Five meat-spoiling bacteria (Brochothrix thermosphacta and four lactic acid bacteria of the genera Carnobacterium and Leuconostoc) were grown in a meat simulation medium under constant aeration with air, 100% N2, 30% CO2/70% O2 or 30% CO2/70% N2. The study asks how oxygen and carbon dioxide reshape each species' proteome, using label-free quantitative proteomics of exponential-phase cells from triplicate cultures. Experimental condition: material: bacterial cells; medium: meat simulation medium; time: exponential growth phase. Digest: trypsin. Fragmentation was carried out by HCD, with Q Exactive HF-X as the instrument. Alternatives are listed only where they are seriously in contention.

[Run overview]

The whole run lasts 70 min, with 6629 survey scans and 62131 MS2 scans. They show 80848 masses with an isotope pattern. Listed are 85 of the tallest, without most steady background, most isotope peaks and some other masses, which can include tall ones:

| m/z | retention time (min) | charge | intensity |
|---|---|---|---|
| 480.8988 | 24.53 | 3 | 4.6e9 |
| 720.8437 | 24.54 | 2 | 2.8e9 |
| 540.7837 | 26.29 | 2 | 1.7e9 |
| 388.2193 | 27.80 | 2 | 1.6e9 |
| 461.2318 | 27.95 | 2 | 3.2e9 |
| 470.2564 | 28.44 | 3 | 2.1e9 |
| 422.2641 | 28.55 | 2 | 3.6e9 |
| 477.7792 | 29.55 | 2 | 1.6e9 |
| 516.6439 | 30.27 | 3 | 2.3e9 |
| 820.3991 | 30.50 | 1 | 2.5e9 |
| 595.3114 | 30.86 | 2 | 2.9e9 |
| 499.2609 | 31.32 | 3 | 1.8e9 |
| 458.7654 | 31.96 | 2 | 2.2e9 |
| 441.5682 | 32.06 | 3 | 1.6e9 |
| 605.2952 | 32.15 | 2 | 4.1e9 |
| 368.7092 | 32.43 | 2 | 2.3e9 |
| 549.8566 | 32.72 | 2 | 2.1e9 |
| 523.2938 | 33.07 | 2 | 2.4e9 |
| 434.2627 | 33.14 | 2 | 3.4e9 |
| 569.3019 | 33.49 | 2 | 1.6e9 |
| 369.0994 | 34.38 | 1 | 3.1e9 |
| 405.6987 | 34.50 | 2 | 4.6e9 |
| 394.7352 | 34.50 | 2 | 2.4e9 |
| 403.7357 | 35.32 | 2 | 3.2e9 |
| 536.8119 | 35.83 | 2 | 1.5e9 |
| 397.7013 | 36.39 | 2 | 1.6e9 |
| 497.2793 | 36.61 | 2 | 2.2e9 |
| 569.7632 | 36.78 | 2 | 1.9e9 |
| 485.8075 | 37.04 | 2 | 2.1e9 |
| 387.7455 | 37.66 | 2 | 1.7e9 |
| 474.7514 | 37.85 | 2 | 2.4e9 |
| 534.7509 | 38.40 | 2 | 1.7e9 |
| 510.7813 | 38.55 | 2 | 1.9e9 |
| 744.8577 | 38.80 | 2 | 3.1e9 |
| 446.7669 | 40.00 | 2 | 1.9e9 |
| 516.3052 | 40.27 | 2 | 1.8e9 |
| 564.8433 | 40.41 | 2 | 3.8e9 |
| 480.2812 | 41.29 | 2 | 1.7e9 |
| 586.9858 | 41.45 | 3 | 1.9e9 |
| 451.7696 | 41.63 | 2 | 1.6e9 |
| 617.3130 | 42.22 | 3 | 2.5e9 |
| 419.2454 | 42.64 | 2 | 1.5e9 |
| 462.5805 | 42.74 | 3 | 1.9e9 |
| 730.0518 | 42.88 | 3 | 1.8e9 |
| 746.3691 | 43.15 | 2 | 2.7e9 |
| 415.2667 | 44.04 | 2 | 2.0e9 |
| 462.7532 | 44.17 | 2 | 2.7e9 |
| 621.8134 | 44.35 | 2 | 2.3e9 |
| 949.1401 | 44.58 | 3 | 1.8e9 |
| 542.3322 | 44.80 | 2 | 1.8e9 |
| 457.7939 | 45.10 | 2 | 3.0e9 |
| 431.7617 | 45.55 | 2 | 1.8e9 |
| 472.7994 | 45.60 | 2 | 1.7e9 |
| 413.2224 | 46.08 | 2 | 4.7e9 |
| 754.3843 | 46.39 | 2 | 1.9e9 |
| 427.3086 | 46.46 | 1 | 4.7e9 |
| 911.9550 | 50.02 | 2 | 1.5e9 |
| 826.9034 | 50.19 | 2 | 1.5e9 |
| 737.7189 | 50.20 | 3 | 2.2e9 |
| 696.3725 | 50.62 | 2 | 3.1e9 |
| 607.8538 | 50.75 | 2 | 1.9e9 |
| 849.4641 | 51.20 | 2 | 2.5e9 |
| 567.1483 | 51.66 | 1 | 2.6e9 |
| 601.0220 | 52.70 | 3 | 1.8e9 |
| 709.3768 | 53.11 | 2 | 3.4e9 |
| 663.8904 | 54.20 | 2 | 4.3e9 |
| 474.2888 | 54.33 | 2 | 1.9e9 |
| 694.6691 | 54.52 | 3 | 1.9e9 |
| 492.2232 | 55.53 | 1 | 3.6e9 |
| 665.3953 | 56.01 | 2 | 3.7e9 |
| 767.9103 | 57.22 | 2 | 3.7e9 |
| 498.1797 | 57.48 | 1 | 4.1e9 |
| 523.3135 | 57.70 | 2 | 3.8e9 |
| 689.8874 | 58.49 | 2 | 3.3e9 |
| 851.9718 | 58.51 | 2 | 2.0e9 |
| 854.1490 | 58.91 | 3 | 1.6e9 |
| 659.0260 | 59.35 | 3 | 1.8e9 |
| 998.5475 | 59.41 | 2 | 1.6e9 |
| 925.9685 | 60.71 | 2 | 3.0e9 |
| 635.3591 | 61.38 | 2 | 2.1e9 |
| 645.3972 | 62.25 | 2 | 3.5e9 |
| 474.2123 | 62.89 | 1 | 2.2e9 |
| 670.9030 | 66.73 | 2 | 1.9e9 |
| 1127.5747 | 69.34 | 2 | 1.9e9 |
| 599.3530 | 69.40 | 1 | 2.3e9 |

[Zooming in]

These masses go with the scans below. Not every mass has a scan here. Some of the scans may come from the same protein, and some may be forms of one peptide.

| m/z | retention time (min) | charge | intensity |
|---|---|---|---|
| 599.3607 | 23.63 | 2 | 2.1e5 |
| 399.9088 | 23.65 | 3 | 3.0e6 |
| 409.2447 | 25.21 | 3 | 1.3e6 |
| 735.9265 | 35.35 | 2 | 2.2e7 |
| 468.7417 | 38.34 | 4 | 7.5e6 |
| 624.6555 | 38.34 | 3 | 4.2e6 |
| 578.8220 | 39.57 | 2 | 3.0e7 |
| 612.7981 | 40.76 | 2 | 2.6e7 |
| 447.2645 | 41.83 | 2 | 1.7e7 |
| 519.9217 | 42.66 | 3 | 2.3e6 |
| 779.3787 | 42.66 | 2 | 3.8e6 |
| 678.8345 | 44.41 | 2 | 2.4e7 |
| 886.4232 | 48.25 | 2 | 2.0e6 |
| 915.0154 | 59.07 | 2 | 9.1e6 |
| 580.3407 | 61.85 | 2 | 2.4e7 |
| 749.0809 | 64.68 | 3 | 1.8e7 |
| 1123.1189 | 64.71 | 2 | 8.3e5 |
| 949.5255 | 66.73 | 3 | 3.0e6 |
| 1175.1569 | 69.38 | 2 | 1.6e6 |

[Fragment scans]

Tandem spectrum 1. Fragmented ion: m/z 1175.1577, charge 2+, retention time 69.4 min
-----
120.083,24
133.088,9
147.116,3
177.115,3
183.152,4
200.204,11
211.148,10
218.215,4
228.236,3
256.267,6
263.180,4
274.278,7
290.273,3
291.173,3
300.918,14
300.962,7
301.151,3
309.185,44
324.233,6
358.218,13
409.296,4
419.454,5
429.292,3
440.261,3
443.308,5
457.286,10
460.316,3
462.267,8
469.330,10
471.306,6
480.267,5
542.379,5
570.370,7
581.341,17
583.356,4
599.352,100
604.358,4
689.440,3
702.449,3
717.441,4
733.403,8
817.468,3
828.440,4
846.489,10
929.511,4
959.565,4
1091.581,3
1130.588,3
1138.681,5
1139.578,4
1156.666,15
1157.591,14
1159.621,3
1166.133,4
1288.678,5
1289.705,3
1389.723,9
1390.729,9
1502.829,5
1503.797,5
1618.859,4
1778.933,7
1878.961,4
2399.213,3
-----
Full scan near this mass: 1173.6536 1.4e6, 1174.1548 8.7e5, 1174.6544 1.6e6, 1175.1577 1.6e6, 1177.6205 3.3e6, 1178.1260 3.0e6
Suggested sequence: IPLFVFELTENLDDLESLLK as its M+1 isotope, probability 99%
Source protein: Uncharacterized protein (RAK27_00015, A0AAW9JNI2)
Peak labels:
120.083: immonium F
147.116: y1
183.152: a2
211.148: b2
324.233: b3
358.218: int PLF
443.308: a4
457.286: int PLFV
460.316: y4
471.306: b4
542.379: a5
570.370: b5
604.358: int PLFVF
702.449: y6
717.441: b6
733.403: int PLFVFE
817.468: y7
846.489: b7
959.565: b8
1159.621: y10
1166.133: precursor-NH3 2+
1288.678: y11
1389.723: y12
1390.729: y12 iso1
1502.829: y13
1778.933: y15

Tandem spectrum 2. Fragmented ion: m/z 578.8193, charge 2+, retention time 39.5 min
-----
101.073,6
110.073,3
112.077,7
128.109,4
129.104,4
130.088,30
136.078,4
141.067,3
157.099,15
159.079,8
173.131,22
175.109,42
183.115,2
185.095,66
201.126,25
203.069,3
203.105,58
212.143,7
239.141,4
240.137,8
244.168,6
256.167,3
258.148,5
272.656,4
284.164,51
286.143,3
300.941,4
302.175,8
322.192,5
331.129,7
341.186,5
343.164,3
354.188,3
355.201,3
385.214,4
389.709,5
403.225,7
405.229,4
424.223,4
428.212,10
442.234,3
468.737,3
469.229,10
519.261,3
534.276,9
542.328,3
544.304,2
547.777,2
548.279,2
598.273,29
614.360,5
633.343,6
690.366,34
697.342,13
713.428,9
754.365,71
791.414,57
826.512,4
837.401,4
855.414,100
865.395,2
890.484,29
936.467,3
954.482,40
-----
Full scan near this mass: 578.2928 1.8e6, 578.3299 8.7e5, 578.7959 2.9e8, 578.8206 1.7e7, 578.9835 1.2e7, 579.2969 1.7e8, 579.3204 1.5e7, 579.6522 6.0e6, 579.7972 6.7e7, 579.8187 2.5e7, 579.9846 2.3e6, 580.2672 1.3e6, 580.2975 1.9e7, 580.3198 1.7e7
Suggested sequence: SDQIVLQEPK, probability 90%
Source protein: Uridine kinase (udk, A0AAW9JTT2)
Peak labels:
101.073: immonium Q
129.104: y1-H2O
130.088: y1-NH3
203.069: b2
244.168: y2
331.129: b3
355.201: y3-H2O
614.360: y5
713.428: y6
826.512: y7

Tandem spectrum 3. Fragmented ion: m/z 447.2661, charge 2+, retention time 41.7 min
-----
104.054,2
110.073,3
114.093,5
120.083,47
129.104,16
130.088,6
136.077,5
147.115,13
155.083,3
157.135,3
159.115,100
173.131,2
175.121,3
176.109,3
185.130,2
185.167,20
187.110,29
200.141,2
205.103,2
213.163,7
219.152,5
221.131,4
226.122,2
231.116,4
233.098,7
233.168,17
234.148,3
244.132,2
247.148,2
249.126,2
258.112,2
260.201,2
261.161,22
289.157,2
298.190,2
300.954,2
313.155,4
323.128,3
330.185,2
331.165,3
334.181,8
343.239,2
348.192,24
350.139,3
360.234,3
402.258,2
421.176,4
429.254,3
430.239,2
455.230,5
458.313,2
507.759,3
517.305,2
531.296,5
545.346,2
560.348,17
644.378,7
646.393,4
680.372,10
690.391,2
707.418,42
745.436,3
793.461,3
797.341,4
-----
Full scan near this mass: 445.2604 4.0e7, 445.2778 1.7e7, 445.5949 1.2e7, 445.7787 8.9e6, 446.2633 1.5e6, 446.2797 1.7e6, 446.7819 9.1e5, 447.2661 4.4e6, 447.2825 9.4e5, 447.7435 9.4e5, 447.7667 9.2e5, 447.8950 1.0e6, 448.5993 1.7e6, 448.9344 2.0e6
Suggested sequence: SVFLVSNK, probability 65%
Source protein: Uncharacterized protein (RAK27_00015, A0AAW9JNI2), if the peptide is right
Peak labels:
120.083: immonium F
129.104: y1-H2O
130.088: y1-NH3
147.115: y1
159.115: a2
185.167: int LV-CO
187.110: b2
213.163: int LV
219.152: int VF-CO
244.132: y2-NH3
247.148: int VF
261.161: y2
330.185: y3-H2O
331.165: y3-NH3
334.181: b3
348.192: y3
360.234: int VFL
429.254: b4-H2O
430.239: y4-NH3
560.348: y5
690.391: y6-NH3
707.418: y6

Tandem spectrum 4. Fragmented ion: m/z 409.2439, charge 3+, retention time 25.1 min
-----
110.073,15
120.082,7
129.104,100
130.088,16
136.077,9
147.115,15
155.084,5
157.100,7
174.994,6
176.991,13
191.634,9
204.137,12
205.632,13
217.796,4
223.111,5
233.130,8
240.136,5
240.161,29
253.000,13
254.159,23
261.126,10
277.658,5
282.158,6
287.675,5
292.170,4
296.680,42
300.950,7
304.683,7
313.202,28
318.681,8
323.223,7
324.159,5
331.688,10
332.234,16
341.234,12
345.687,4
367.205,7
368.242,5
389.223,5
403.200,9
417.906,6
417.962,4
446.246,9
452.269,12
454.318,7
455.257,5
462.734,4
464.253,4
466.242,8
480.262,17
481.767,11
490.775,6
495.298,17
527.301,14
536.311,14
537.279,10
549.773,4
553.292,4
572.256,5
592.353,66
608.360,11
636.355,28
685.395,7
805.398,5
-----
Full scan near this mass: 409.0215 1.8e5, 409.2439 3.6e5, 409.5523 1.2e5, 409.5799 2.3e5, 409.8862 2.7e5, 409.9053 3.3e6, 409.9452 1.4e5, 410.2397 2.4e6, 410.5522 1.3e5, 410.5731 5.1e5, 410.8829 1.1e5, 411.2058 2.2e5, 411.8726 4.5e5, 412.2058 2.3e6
Suggested sequence: RIAISGSHSAVK, probability 85%
Source protein: Glycosyltransferase family 4 protein (RAK27_07640, A0AAW9K0Y7)
Peak labels:
110.073: immonium H
129.104: y1-H2O
130.088: y1-NH3
147.115: y1
323.223: b3-H2O
341.234: b3
446.246: b9-H2O 2+
454.318: b4
455.257: b9 2+
481.767: b10-H2O 2+
490.775: b10 2+
685.395: b7
Apparently also in the isolation window: GVRPPEPYKGK (3+), giving b2 157.100, y2 204.137, b3 313.202, y3 332.234, y4 495.298, y5 592.353, b6 636.355

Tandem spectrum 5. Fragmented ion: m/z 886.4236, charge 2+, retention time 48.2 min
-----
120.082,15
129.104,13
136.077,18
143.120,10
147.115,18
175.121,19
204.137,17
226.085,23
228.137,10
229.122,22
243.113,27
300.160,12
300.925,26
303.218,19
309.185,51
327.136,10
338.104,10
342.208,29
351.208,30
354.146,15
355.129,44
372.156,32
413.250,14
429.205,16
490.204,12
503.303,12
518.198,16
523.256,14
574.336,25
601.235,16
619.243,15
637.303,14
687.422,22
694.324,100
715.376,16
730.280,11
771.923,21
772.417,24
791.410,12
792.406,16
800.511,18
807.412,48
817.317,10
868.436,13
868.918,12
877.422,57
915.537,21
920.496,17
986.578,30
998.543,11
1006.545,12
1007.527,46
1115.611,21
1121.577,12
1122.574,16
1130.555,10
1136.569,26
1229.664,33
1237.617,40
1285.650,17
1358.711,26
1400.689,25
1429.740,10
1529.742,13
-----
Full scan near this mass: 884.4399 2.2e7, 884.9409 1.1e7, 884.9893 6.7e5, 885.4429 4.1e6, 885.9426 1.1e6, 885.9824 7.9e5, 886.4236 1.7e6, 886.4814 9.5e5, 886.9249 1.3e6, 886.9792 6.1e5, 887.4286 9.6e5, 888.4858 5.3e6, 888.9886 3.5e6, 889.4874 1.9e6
Suggested sequence: QNEYTESLIGNGN[Deamidated]FGK, probability 85%; or QNEYTESLIGN[Deamidated]GNFGK, probability 15%
Source protein: Glycosyltransferase family 4 protein (RAK27_07640, A0AAW9K0Y7)
Peak labels, assuming the first:
120.082: immonium F
129.104: y1-H2O
136.077: immonium Y
147.115: y1
204.137: y2
226.085: b2-NH3
243.113: b2
351.208: y3
354.146: b3-H2O
355.129: b3-NH3
372.156: b3
518.198: b4-NH3
523.256: y5
619.243: b5-NH3
637.303: y6
694.324: y7
807.412: y8
877.422: precursor-H2O 2+
920.496: y9
1007.527: y10
1136.569: y11
1237.617: y12
1400.689: y13
1529.742: y14

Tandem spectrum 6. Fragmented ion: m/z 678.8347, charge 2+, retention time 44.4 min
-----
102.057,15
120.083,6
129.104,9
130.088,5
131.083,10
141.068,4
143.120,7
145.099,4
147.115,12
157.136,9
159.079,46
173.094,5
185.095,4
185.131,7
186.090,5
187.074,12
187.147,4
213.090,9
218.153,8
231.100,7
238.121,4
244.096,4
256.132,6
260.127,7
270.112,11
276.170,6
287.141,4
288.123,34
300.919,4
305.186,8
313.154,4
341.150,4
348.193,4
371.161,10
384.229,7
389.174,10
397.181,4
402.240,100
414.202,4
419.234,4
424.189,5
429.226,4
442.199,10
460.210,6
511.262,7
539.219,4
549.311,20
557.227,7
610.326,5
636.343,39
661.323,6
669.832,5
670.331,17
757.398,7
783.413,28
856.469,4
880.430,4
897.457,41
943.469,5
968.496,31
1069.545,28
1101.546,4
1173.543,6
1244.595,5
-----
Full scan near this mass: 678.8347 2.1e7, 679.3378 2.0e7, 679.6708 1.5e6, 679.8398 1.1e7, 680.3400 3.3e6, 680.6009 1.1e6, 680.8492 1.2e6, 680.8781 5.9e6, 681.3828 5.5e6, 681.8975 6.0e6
Suggested sequence: TGETANFSFPSAK, probability 99%
Source protein: Uncharacterized protein (RAK27_00015, A0AAW9JNI2)
Peak labels:
102.057: immonium E
120.083: immonium F
129.104: y1-H2O
130.088: y1-NH3
131.083: a2
141.068: b2-H2O
145.099: int TA-CO
147.115: y1
159.079: b2
173.094: int TA
185.095: int PS
186.090: int AN
187.074: int GE
213.090: int ET-H2O
218.153: y2
231.100: int ET
238.121: int PSA-H2O
256.132: int PSA
260.127: a3
270.112: b3-H2O
287.141: int TAN
288.123: b3
305.186: y3
371.161: b4-H2O
384.229: y4-H2O
389.174: b4
402.240: y4
442.199: b5-H2O
460.210: b5
549.311: y5
557.227: b6-NH3
636.343: y6
669.832: precursor-H2O 2+
783.413: y7
880.430: y8-NH3
897.457: y8
968.496: y9
1069.545: y10
Apparently also in the isolation window: IADSDVFVYNSK (2+), giving b2 185.131, y3 348.193, y5 610.326, y6 757.398, y7 856.469, y11 1244.595

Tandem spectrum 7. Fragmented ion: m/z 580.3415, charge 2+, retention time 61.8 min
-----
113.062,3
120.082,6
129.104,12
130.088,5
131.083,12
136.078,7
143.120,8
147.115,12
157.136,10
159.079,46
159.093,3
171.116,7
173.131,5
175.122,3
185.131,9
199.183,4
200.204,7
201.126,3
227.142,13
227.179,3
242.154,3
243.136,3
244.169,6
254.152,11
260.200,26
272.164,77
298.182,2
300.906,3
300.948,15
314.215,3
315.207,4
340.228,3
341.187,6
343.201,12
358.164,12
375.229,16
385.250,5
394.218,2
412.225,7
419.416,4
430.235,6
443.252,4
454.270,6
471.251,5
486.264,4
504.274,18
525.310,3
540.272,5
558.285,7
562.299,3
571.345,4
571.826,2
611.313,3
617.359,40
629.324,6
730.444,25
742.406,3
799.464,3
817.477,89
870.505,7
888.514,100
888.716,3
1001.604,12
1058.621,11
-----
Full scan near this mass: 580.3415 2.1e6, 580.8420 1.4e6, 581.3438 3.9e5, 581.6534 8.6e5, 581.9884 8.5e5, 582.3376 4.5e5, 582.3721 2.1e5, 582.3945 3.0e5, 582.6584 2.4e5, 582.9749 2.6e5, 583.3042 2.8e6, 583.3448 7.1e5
Suggested sequence: TGLASILEDLK, probability 99%
Source protein: Uncharacterized protein (RAK27_00015, A0AAW9JNI2)
Peak labels:
129.104: y1-H2O
130.088: y1-NH3
131.083: a2
143.120: int GL-CO
147.115: y1
157.136: int LA-CO
159.079: b2
171.116: int GL
173.131: int SI-CO
185.131: int LA
199.183: int IL-CO
201.126: int SI
227.179: int IL
242.154: int GLA
243.136: int LE
244.169: a3
254.152: b3-H2O
260.200: y2
272.164: b3
315.207: a4
343.201: b4
358.164: int LED
375.229: y3
385.250: int LASI
412.225: b5-H2O
430.235: b5
471.251: int ILED
486.264: y4-H2O
504.274: y4
525.310: b6-H2O
571.826: precursor-NH3 2+
617.359: y5
730.444: y6
799.464: y7-H2O
817.477: y7
870.505: y8-H2O
888.514: y8
1001.604: y9
1058.621: y10

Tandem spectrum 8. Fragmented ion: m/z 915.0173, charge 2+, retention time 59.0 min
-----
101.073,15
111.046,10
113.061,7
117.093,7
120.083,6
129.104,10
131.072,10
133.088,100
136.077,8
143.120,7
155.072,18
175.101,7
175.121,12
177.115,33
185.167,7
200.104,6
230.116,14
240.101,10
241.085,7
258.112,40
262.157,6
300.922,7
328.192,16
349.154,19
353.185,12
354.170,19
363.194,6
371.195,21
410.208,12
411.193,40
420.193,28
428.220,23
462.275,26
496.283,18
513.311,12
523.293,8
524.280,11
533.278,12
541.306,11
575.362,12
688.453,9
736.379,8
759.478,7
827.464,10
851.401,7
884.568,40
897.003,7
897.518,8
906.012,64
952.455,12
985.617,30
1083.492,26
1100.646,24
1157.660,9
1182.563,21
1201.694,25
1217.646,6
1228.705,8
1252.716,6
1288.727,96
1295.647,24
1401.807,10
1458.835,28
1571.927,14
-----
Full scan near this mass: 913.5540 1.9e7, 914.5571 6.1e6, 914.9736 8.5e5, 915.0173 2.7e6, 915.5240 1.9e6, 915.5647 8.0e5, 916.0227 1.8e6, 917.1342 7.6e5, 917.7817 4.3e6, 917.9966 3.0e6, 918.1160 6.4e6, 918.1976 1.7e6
Suggested sequence: QELGISTDTPVLLSLSR, probability 99%
Source protein: Glycosyltransferase family 4 protein (RAK27_07640, A0AAW9K0Y7)
Peak labels:
101.073: a1
175.121: y1
230.116: a2
240.101: b2-H2O
241.085: b2-NH3
258.112: b2
262.157: y2
353.185: b3-H2O
354.170: b3-NH3
371.195: b3
410.208: b4-H2O
411.193: b4-NH3
428.220: b4
462.275: y4
513.311: a5
523.293: b5-H2O
524.280: b5-NH3
541.306: b5
575.362: y5
884.568: y8
906.012: precursor-H2O 2+
985.617: y9
1100.646: y10
1201.694: y11
1288.727: y12
1401.807: y13
1458.835: y14
1571.927: y15
Apparently also in the isolation window: GYQAILVMTDTMSIER (2+), giving b3 349.154, b4 420.193, b5 533.278, y6 736.379, y7 851.401, y8 952.455, y9 1083.492, y10 1182.563, y11 1295.647

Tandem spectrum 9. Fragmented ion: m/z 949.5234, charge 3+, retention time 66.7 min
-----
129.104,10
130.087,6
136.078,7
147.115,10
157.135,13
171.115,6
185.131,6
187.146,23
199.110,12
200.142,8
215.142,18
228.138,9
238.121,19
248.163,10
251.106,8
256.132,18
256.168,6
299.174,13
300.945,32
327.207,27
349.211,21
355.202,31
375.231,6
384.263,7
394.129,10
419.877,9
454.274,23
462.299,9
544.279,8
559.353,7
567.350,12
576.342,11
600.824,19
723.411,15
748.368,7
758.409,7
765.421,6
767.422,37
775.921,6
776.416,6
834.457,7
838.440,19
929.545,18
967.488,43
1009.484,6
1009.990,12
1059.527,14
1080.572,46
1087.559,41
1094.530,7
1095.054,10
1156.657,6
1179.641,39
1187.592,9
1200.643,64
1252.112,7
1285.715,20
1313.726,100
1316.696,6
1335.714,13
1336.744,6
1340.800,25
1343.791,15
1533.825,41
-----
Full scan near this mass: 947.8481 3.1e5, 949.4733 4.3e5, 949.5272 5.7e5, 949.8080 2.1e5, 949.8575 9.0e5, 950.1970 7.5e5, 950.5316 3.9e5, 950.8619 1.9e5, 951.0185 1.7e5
Suggested sequence: DYDVVRPIEIIPTGVVLEDFNLTTK, probability 99%
Source protein: Glycosyltransferase family 4 protein (RAK27_07640, A0AAW9K0Y7)
Peak labels:
129.104: y1-H2O
130.087: y1-NH3
136.078: immonium Y
147.115: y1
171.115: int PT-CO
187.146: int LT-CO
199.110: int PT
200.142: int NL-CO
215.142: int LT
228.138: int NL
238.121: int PTG-H2O
248.163: y2
251.106: a2
256.132: int PTG
256.168: int GVV
349.211: y3
355.202: int PTGV
394.129: b3
454.274: int PTGVV
462.299: y4
544.279: b9 2+
576.342: y5
600.824: b10 2+
723.411: y6
748.368: b6
758.409: y14-H2O 2+
767.422: y14 2+
775.921: b14-H2O 2+
776.416: b14-NH3 2+
834.457: b15 2+
838.440: y7
967.488: y8
1080.572: y9
1087.559: b9
1179.641: y10
1200.643: b10
1313.726: b11
1335.714: y12
1533.825: y14

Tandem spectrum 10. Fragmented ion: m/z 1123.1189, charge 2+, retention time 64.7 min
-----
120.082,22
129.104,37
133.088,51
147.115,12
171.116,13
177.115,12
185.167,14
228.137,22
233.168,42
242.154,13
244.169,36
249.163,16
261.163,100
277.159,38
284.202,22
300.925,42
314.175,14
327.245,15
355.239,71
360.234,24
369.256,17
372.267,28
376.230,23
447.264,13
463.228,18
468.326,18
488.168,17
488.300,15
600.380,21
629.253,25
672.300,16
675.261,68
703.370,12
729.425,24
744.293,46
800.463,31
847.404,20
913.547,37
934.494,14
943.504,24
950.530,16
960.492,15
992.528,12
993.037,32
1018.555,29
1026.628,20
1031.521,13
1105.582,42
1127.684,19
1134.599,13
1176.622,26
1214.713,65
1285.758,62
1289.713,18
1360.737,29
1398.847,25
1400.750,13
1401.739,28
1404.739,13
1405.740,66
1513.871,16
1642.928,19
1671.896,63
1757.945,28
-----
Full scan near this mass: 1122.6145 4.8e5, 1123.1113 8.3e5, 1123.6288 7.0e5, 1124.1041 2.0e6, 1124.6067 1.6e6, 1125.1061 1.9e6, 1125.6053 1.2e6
Suggested sequence: LFVQDEDLASTILAELDKPK, probability 99%
Source protein: Glycosyltransferase family 4 protein (RAK27_07640, A0AAW9K0Y7)
Peak labels:
120.082: immonium F
129.104: y1-H2O
147.115: y1
228.137: int VQ
233.168: a2
244.169: y2
261.163: b2
314.175: int LAE
355.239: y3-NH3
360.234: b3
372.267: y3
488.168: int QDED
600.380: y5
729.425: y6
800.463: y7
847.404: b7
913.547: y8
934.494: y17-H2O 2+
943.504: y17 2+
992.528: b18-H2O 2+
993.037: y18 2+
1026.628: y9
1031.521: b9
1127.684: y10
1214.713: y11
1285.758: y12
1398.847: y13
1513.871: y14
1642.928: y15
1757.945: y16

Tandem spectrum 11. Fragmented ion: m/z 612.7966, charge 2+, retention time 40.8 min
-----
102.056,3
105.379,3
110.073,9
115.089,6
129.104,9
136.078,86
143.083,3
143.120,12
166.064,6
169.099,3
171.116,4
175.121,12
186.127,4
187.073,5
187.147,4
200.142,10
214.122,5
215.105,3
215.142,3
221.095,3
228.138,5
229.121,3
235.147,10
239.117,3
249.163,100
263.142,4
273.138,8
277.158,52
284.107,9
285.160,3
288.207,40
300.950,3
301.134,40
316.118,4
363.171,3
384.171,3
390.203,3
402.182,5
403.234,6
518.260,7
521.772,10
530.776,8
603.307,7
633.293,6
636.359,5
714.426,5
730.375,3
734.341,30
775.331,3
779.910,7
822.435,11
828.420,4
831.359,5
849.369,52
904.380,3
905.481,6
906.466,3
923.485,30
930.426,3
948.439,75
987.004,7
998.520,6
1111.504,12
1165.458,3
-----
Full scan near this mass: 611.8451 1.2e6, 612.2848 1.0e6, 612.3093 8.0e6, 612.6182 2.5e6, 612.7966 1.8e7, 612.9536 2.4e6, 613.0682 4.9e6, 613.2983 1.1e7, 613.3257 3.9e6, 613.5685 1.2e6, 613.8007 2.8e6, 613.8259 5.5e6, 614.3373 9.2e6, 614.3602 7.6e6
Suggested sequence: LYVDTDDDIR, probability 99%
Source protein: Uridine kinase (udk, A0AAW9JTT2)
Peak labels:
136.078: immonium Y
175.121: y1
215.105: int VD
229.121: int DI
235.147: int YV-CO
249.163: a2
263.142: int YV
277.158: b2
288.207: y2
403.234: y3
518.260: y4
633.293: y5
734.341: y6
831.359: y7-H2O
849.369: y7
930.426: y8-H2O
948.439: y8
1111.504: y9

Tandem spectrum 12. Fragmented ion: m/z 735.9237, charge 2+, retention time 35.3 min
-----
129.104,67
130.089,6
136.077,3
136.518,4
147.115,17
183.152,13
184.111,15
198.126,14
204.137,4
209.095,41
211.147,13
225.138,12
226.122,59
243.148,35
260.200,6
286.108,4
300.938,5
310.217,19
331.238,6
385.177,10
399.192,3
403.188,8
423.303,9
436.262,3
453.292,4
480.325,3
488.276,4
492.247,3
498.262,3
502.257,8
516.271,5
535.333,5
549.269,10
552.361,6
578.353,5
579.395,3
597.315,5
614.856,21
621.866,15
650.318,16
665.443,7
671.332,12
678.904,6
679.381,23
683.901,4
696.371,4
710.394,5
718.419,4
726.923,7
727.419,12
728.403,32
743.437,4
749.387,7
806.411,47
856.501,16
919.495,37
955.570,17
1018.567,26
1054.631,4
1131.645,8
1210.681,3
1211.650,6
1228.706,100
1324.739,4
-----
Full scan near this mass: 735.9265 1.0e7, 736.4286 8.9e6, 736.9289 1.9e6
Suggested sequence: NKPIVIGVTGGSGSGK, probability 90%
Source protein: Uridine kinase (udk, A0AAW9JTT2)
Peak labels:
129.104: y1-H2O
130.089: y1-NH3
147.115: y1
183.152: int PI-CO
204.137: y2
211.147: int PI
225.138: b2-H2O
226.122: b2-NH3
243.148: b2
310.217: int PIV
423.303: int PIVI
436.262: b4-NH3
453.292: b4
480.325: int PIVIG
492.247: y6
535.333: b5-NH3
549.269: y7
552.361: b5
579.395: int PIVIGV
614.856: y14 2+
650.318: y8
665.443: b6
678.904: y15 2+
726.923: precursor-H2O 2+
727.419: precursor-NH3 2+
749.387: y9
806.411: y10
919.495: y11
1018.567: y12
1131.645: y13
1228.706: y14
1324.739: b15

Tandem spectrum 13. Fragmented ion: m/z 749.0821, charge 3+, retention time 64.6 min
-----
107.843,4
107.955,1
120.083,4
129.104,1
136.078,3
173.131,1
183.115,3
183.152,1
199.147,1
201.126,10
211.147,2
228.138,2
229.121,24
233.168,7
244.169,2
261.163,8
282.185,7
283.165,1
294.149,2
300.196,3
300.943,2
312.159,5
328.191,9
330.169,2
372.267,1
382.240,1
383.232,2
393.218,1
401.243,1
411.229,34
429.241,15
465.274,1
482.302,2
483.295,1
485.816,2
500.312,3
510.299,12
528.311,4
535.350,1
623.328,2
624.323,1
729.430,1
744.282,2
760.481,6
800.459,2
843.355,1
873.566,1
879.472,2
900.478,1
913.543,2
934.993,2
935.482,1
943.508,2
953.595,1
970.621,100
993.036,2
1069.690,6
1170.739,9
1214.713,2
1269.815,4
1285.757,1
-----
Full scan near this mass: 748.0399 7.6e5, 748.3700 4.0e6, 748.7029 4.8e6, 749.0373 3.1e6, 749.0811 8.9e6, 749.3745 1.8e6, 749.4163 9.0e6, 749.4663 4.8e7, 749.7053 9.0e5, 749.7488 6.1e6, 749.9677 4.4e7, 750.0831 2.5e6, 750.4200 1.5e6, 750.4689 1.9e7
Same neutral mass as scan 10, at another charge and at about the same time. The peaks in common include that scan's y3, y6, y7, y8, y11, y12, y17 2+ and y18 2+.
Suggested sequence: LFVQDEDLASTILAELDKPK, probability 90%
Source protein: Glycosyltransferase family 4 protein (RAK27_07640, A0AAW9K0Y7)
Peak labels:
120.083: immonium F
129.104: y1-H2O
233.168: a2
244.169: y2
261.163: b2
372.267: y3
729.430: y6
800.459: y7
879.472: y16 2+
913.543: y8
934.993: y17-NH3 2+
943.508: y17 2+
993.036: y18 2+
1214.713: y11
1285.757: y12

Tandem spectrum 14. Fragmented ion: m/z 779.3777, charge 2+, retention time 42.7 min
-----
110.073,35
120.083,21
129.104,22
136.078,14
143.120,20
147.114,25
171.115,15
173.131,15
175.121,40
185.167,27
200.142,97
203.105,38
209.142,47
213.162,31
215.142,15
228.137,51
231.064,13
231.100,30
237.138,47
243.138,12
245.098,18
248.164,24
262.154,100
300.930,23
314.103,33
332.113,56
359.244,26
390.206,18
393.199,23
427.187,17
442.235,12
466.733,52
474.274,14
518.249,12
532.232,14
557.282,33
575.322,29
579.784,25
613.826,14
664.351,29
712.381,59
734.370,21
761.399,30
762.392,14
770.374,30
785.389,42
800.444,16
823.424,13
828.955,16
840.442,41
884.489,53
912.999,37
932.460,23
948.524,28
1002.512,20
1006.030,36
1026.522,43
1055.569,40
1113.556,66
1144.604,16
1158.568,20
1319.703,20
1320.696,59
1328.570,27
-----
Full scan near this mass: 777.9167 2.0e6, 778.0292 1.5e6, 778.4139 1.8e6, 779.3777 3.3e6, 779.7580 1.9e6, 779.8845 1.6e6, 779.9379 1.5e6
Suggested sequence: DDTLSWQHTDAIR, probability 99%
Source protein: Uncharacterized protein (RAK27_00015, A0AAW9JNI2)
Peak labels:
110.073: immonium H
175.121: y1
231.064: b2
314.103: b3-H2O
332.113: b3
359.244: y3
427.187: b4-H2O
474.274: y4
532.232: b5
557.282: y9 2+
575.322: y5
613.826: y10 2+
664.351: y11 2+
712.381: y6
770.374: precursor-H2O 2+
840.442: y7
1026.522: y8
1113.556: y9

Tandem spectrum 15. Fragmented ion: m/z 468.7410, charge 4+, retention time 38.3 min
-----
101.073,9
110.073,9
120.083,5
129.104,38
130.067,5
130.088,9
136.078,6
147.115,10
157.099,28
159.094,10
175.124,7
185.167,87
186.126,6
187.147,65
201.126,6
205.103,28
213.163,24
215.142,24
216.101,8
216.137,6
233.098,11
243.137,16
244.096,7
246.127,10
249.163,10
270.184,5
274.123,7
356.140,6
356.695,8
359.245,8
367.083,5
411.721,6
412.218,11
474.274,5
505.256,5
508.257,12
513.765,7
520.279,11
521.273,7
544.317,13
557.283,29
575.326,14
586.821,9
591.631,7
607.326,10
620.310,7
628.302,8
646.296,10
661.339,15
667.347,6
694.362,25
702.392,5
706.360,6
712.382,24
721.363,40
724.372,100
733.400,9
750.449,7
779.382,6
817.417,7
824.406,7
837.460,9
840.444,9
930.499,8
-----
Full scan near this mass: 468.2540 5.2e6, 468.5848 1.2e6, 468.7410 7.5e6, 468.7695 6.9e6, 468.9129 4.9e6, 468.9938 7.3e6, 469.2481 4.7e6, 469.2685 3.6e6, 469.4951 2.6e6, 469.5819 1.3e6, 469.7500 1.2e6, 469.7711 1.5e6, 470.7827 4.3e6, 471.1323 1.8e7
Relative to scan 14, the neutral mass is about 314.19 Da heavier. The peaks in common include scan 14's y1, y3, y4, y5, y6, y7 and y9 2+.
Suggested sequence: VSKDDTLSWQHTDAIR, probability 90%
Source protein: Uncharacterized protein (RAK27_00015, A0AAW9JNI2)
Peak labels:
101.073: immonium Q
110.073: immonium H
159.094: immonium W
175.124: y1
356.695: y6 2+
359.245: y3
411.721: y7-H2O 2+
474.274: y4
505.256: y8-NH3 2+
513.765: y8 2+
557.283: y9 2+
575.326: y5
591.631: y15 3+
628.302: b6-H2O
712.382: y6
779.382: y13 2+
840.444: y7
Apparently also in the isolation window: VIGFGTNTK (2+), giving y1 147.115, b2 213.163, b3 270.184, y5 520.279, y6 667.347, y7 724.372, y8 837.460

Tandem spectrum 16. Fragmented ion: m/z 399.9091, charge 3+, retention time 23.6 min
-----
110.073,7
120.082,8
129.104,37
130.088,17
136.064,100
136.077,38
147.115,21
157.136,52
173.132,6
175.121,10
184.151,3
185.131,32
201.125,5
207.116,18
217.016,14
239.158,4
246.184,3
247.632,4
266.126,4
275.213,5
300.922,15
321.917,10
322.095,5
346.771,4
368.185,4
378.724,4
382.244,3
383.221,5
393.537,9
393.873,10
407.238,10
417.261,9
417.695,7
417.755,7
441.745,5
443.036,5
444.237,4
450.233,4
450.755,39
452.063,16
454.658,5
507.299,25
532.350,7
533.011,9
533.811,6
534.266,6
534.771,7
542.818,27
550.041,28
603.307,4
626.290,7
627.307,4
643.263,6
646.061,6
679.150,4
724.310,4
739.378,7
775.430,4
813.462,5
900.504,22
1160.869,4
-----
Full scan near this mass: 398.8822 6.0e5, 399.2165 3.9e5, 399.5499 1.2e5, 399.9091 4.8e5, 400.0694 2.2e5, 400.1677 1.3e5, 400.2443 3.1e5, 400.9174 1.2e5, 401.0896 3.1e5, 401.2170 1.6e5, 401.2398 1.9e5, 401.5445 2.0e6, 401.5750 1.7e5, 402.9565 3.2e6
Suggested sequence: IAISGSHSAVKK, probability 99%
Source protein: Glycosyltransferase family 4 protein (RAK27_07640, A0AAW9K0Y7)
Peak labels:
110.073: immonium H
129.104: y1-H2O
130.088: y1-NH3
147.115: y1
157.136: a2
185.131: b2
275.213: y2
378.724: y7 2+
407.238: y8 2+
441.745: y9-H2O 2+
450.755: y9 2+
507.299: y10 2+
532.350: y5
533.811: y11-H2O 2+
542.818: y11 2+
813.462: y8
900.504: y9

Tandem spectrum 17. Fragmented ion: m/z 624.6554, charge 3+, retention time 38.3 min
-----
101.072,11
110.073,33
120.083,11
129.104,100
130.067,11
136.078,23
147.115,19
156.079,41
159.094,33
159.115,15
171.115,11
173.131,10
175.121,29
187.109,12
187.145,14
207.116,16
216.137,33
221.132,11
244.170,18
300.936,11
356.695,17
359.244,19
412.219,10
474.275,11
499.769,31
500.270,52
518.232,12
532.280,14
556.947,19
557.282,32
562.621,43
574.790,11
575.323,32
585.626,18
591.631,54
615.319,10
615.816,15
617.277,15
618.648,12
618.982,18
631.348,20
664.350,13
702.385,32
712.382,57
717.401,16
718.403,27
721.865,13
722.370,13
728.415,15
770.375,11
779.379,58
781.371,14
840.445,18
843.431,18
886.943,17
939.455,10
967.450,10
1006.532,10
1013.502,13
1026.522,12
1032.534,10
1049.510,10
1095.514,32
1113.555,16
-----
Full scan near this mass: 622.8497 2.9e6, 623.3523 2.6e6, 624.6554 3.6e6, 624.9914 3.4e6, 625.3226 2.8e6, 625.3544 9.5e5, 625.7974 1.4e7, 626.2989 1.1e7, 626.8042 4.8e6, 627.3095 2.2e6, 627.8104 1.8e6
Same neutral mass as scan 15, in a different charge state and at about the same time. Shared peaks include that scan's y4, y5, y6, y6 2+, y7, y9 2+, y13 2+ and y15 3+.
Suggested sequence: VSKDDTLSWQHTDAIR, probability 99%
Source protein: Uncharacterized protein (RAK27_00015, A0AAW9JNI2)
Peak labels:
101.072: immonium Q
110.073: immonium H
159.094: immonium W
159.115: a2
175.121: y1
187.109: b2
356.695: y6 2+
359.244: y3
474.275: y4
557.282: y9 2+
562.621: y14 3+
575.323: y5
591.631: y15 3+
618.648: precursor-H2O 3+
618.982: precursor-NH3 3+
664.350: y11 2+
712.382: y6
721.865: y12 2+
722.370: y12 2+ iso1
770.375: y13-H2O 2+
779.379: y13 2+
840.445: y7
843.431: y14 2+
886.943: y15 2+
1026.522: y8
1113.555: y9

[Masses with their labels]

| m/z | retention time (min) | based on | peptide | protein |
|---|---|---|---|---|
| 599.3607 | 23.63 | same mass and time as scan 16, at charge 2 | IAISGSHSAVKK | Glycosyltransferase family 4 protein (A0AAW9K0Y7) |
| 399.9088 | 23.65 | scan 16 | IAISGSHSAVKK | Glycosyltransferase family 4 protein (A0AAW9K0Y7) |
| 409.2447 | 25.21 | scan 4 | RIAISGSHSAVK | Glycosyltransferase family 4 protein (A0AAW9K0Y7) |
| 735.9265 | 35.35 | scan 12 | NKPIVIGVTGGSGSGK | udk |
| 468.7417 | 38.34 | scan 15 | VSKDDTLSWQHTDAIR | Uncharacterized protein (A0AAW9JNI2) |
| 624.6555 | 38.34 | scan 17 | VSKDDTLSWQHTDAIR | Uncharacterized protein (A0AAW9JNI2) |
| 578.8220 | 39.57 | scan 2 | SDQIVLQEPK | udk |
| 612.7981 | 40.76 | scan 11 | LYVDTDDDIR | udk |
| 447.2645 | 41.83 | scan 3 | SVFLVSNK (uncertain) | Uncharacterized protein (A0AAW9JNI2), if the peptide is right |
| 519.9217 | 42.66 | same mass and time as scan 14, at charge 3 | DDTLSWQHTDAIR | Uncharacterized protein (A0AAW9JNI2) |
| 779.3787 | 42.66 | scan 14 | DDTLSWQHTDAIR | Uncharacterized protein (A0AAW9JNI2) |
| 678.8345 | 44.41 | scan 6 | TGETANFSFPSAK | Uncharacterized protein (A0AAW9JNI2) |
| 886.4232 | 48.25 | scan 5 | QNEYTESLIGNGN[Deamidated]FGK (site uncertain) | Glycosyltransferase family 4 protein (A0AAW9K0Y7) |
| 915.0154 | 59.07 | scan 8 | QELGISTDTPVLLSLSR | Glycosyltransferase family 4 protein (A0AAW9K0Y7) |
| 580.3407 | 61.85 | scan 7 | TGLASILEDLK | Uncharacterized protein (A0AAW9JNI2) |
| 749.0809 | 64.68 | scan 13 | LFVQDEDLASTILAELDKPK | Glycosyltransferase family 4 protein (A0AAW9K0Y7) |
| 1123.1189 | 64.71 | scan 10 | LFVQDEDLASTILAELDKPK | Glycosyltransferase family 4 protein (A0AAW9K0Y7) |
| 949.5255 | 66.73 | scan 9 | DYDVVRPIEIIPTGVVLEDFNLTTK | Glycosyltransferase family 4 protein (A0AAW9K0Y7) |
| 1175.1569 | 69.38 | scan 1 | IPLFVFELTENLDDLESLLK as its M+1 isotope | Uncharacterized protein (A0AAW9JNI2) |

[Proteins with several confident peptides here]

- Scans 1, 6, 7, 14, 15 and 17: 5 peptides of Uncharacterized protein (RAK27_00015, A0AAW9JNI2). These scans cover residues 28-40, 46-56 and 81-116 of its 130 residues. Scan 3 may belong here too.
- Scans 2, 11 and 12: 3 peptides of Uridine kinase (udk, A0AAW9JTT2). These scans cover residues 4-19, 97-106 and 130-139 of its 209 residues.
- Scans 4, 5, 8, 9, 10, 13 and 16: 6 peptides of Glycosyltransferase family 4 protein (RAK27_07640, A0AAW9K0Y7). These scans cover residues 67-79, 164-188, 193-209 and 308-343 of its 394 residues.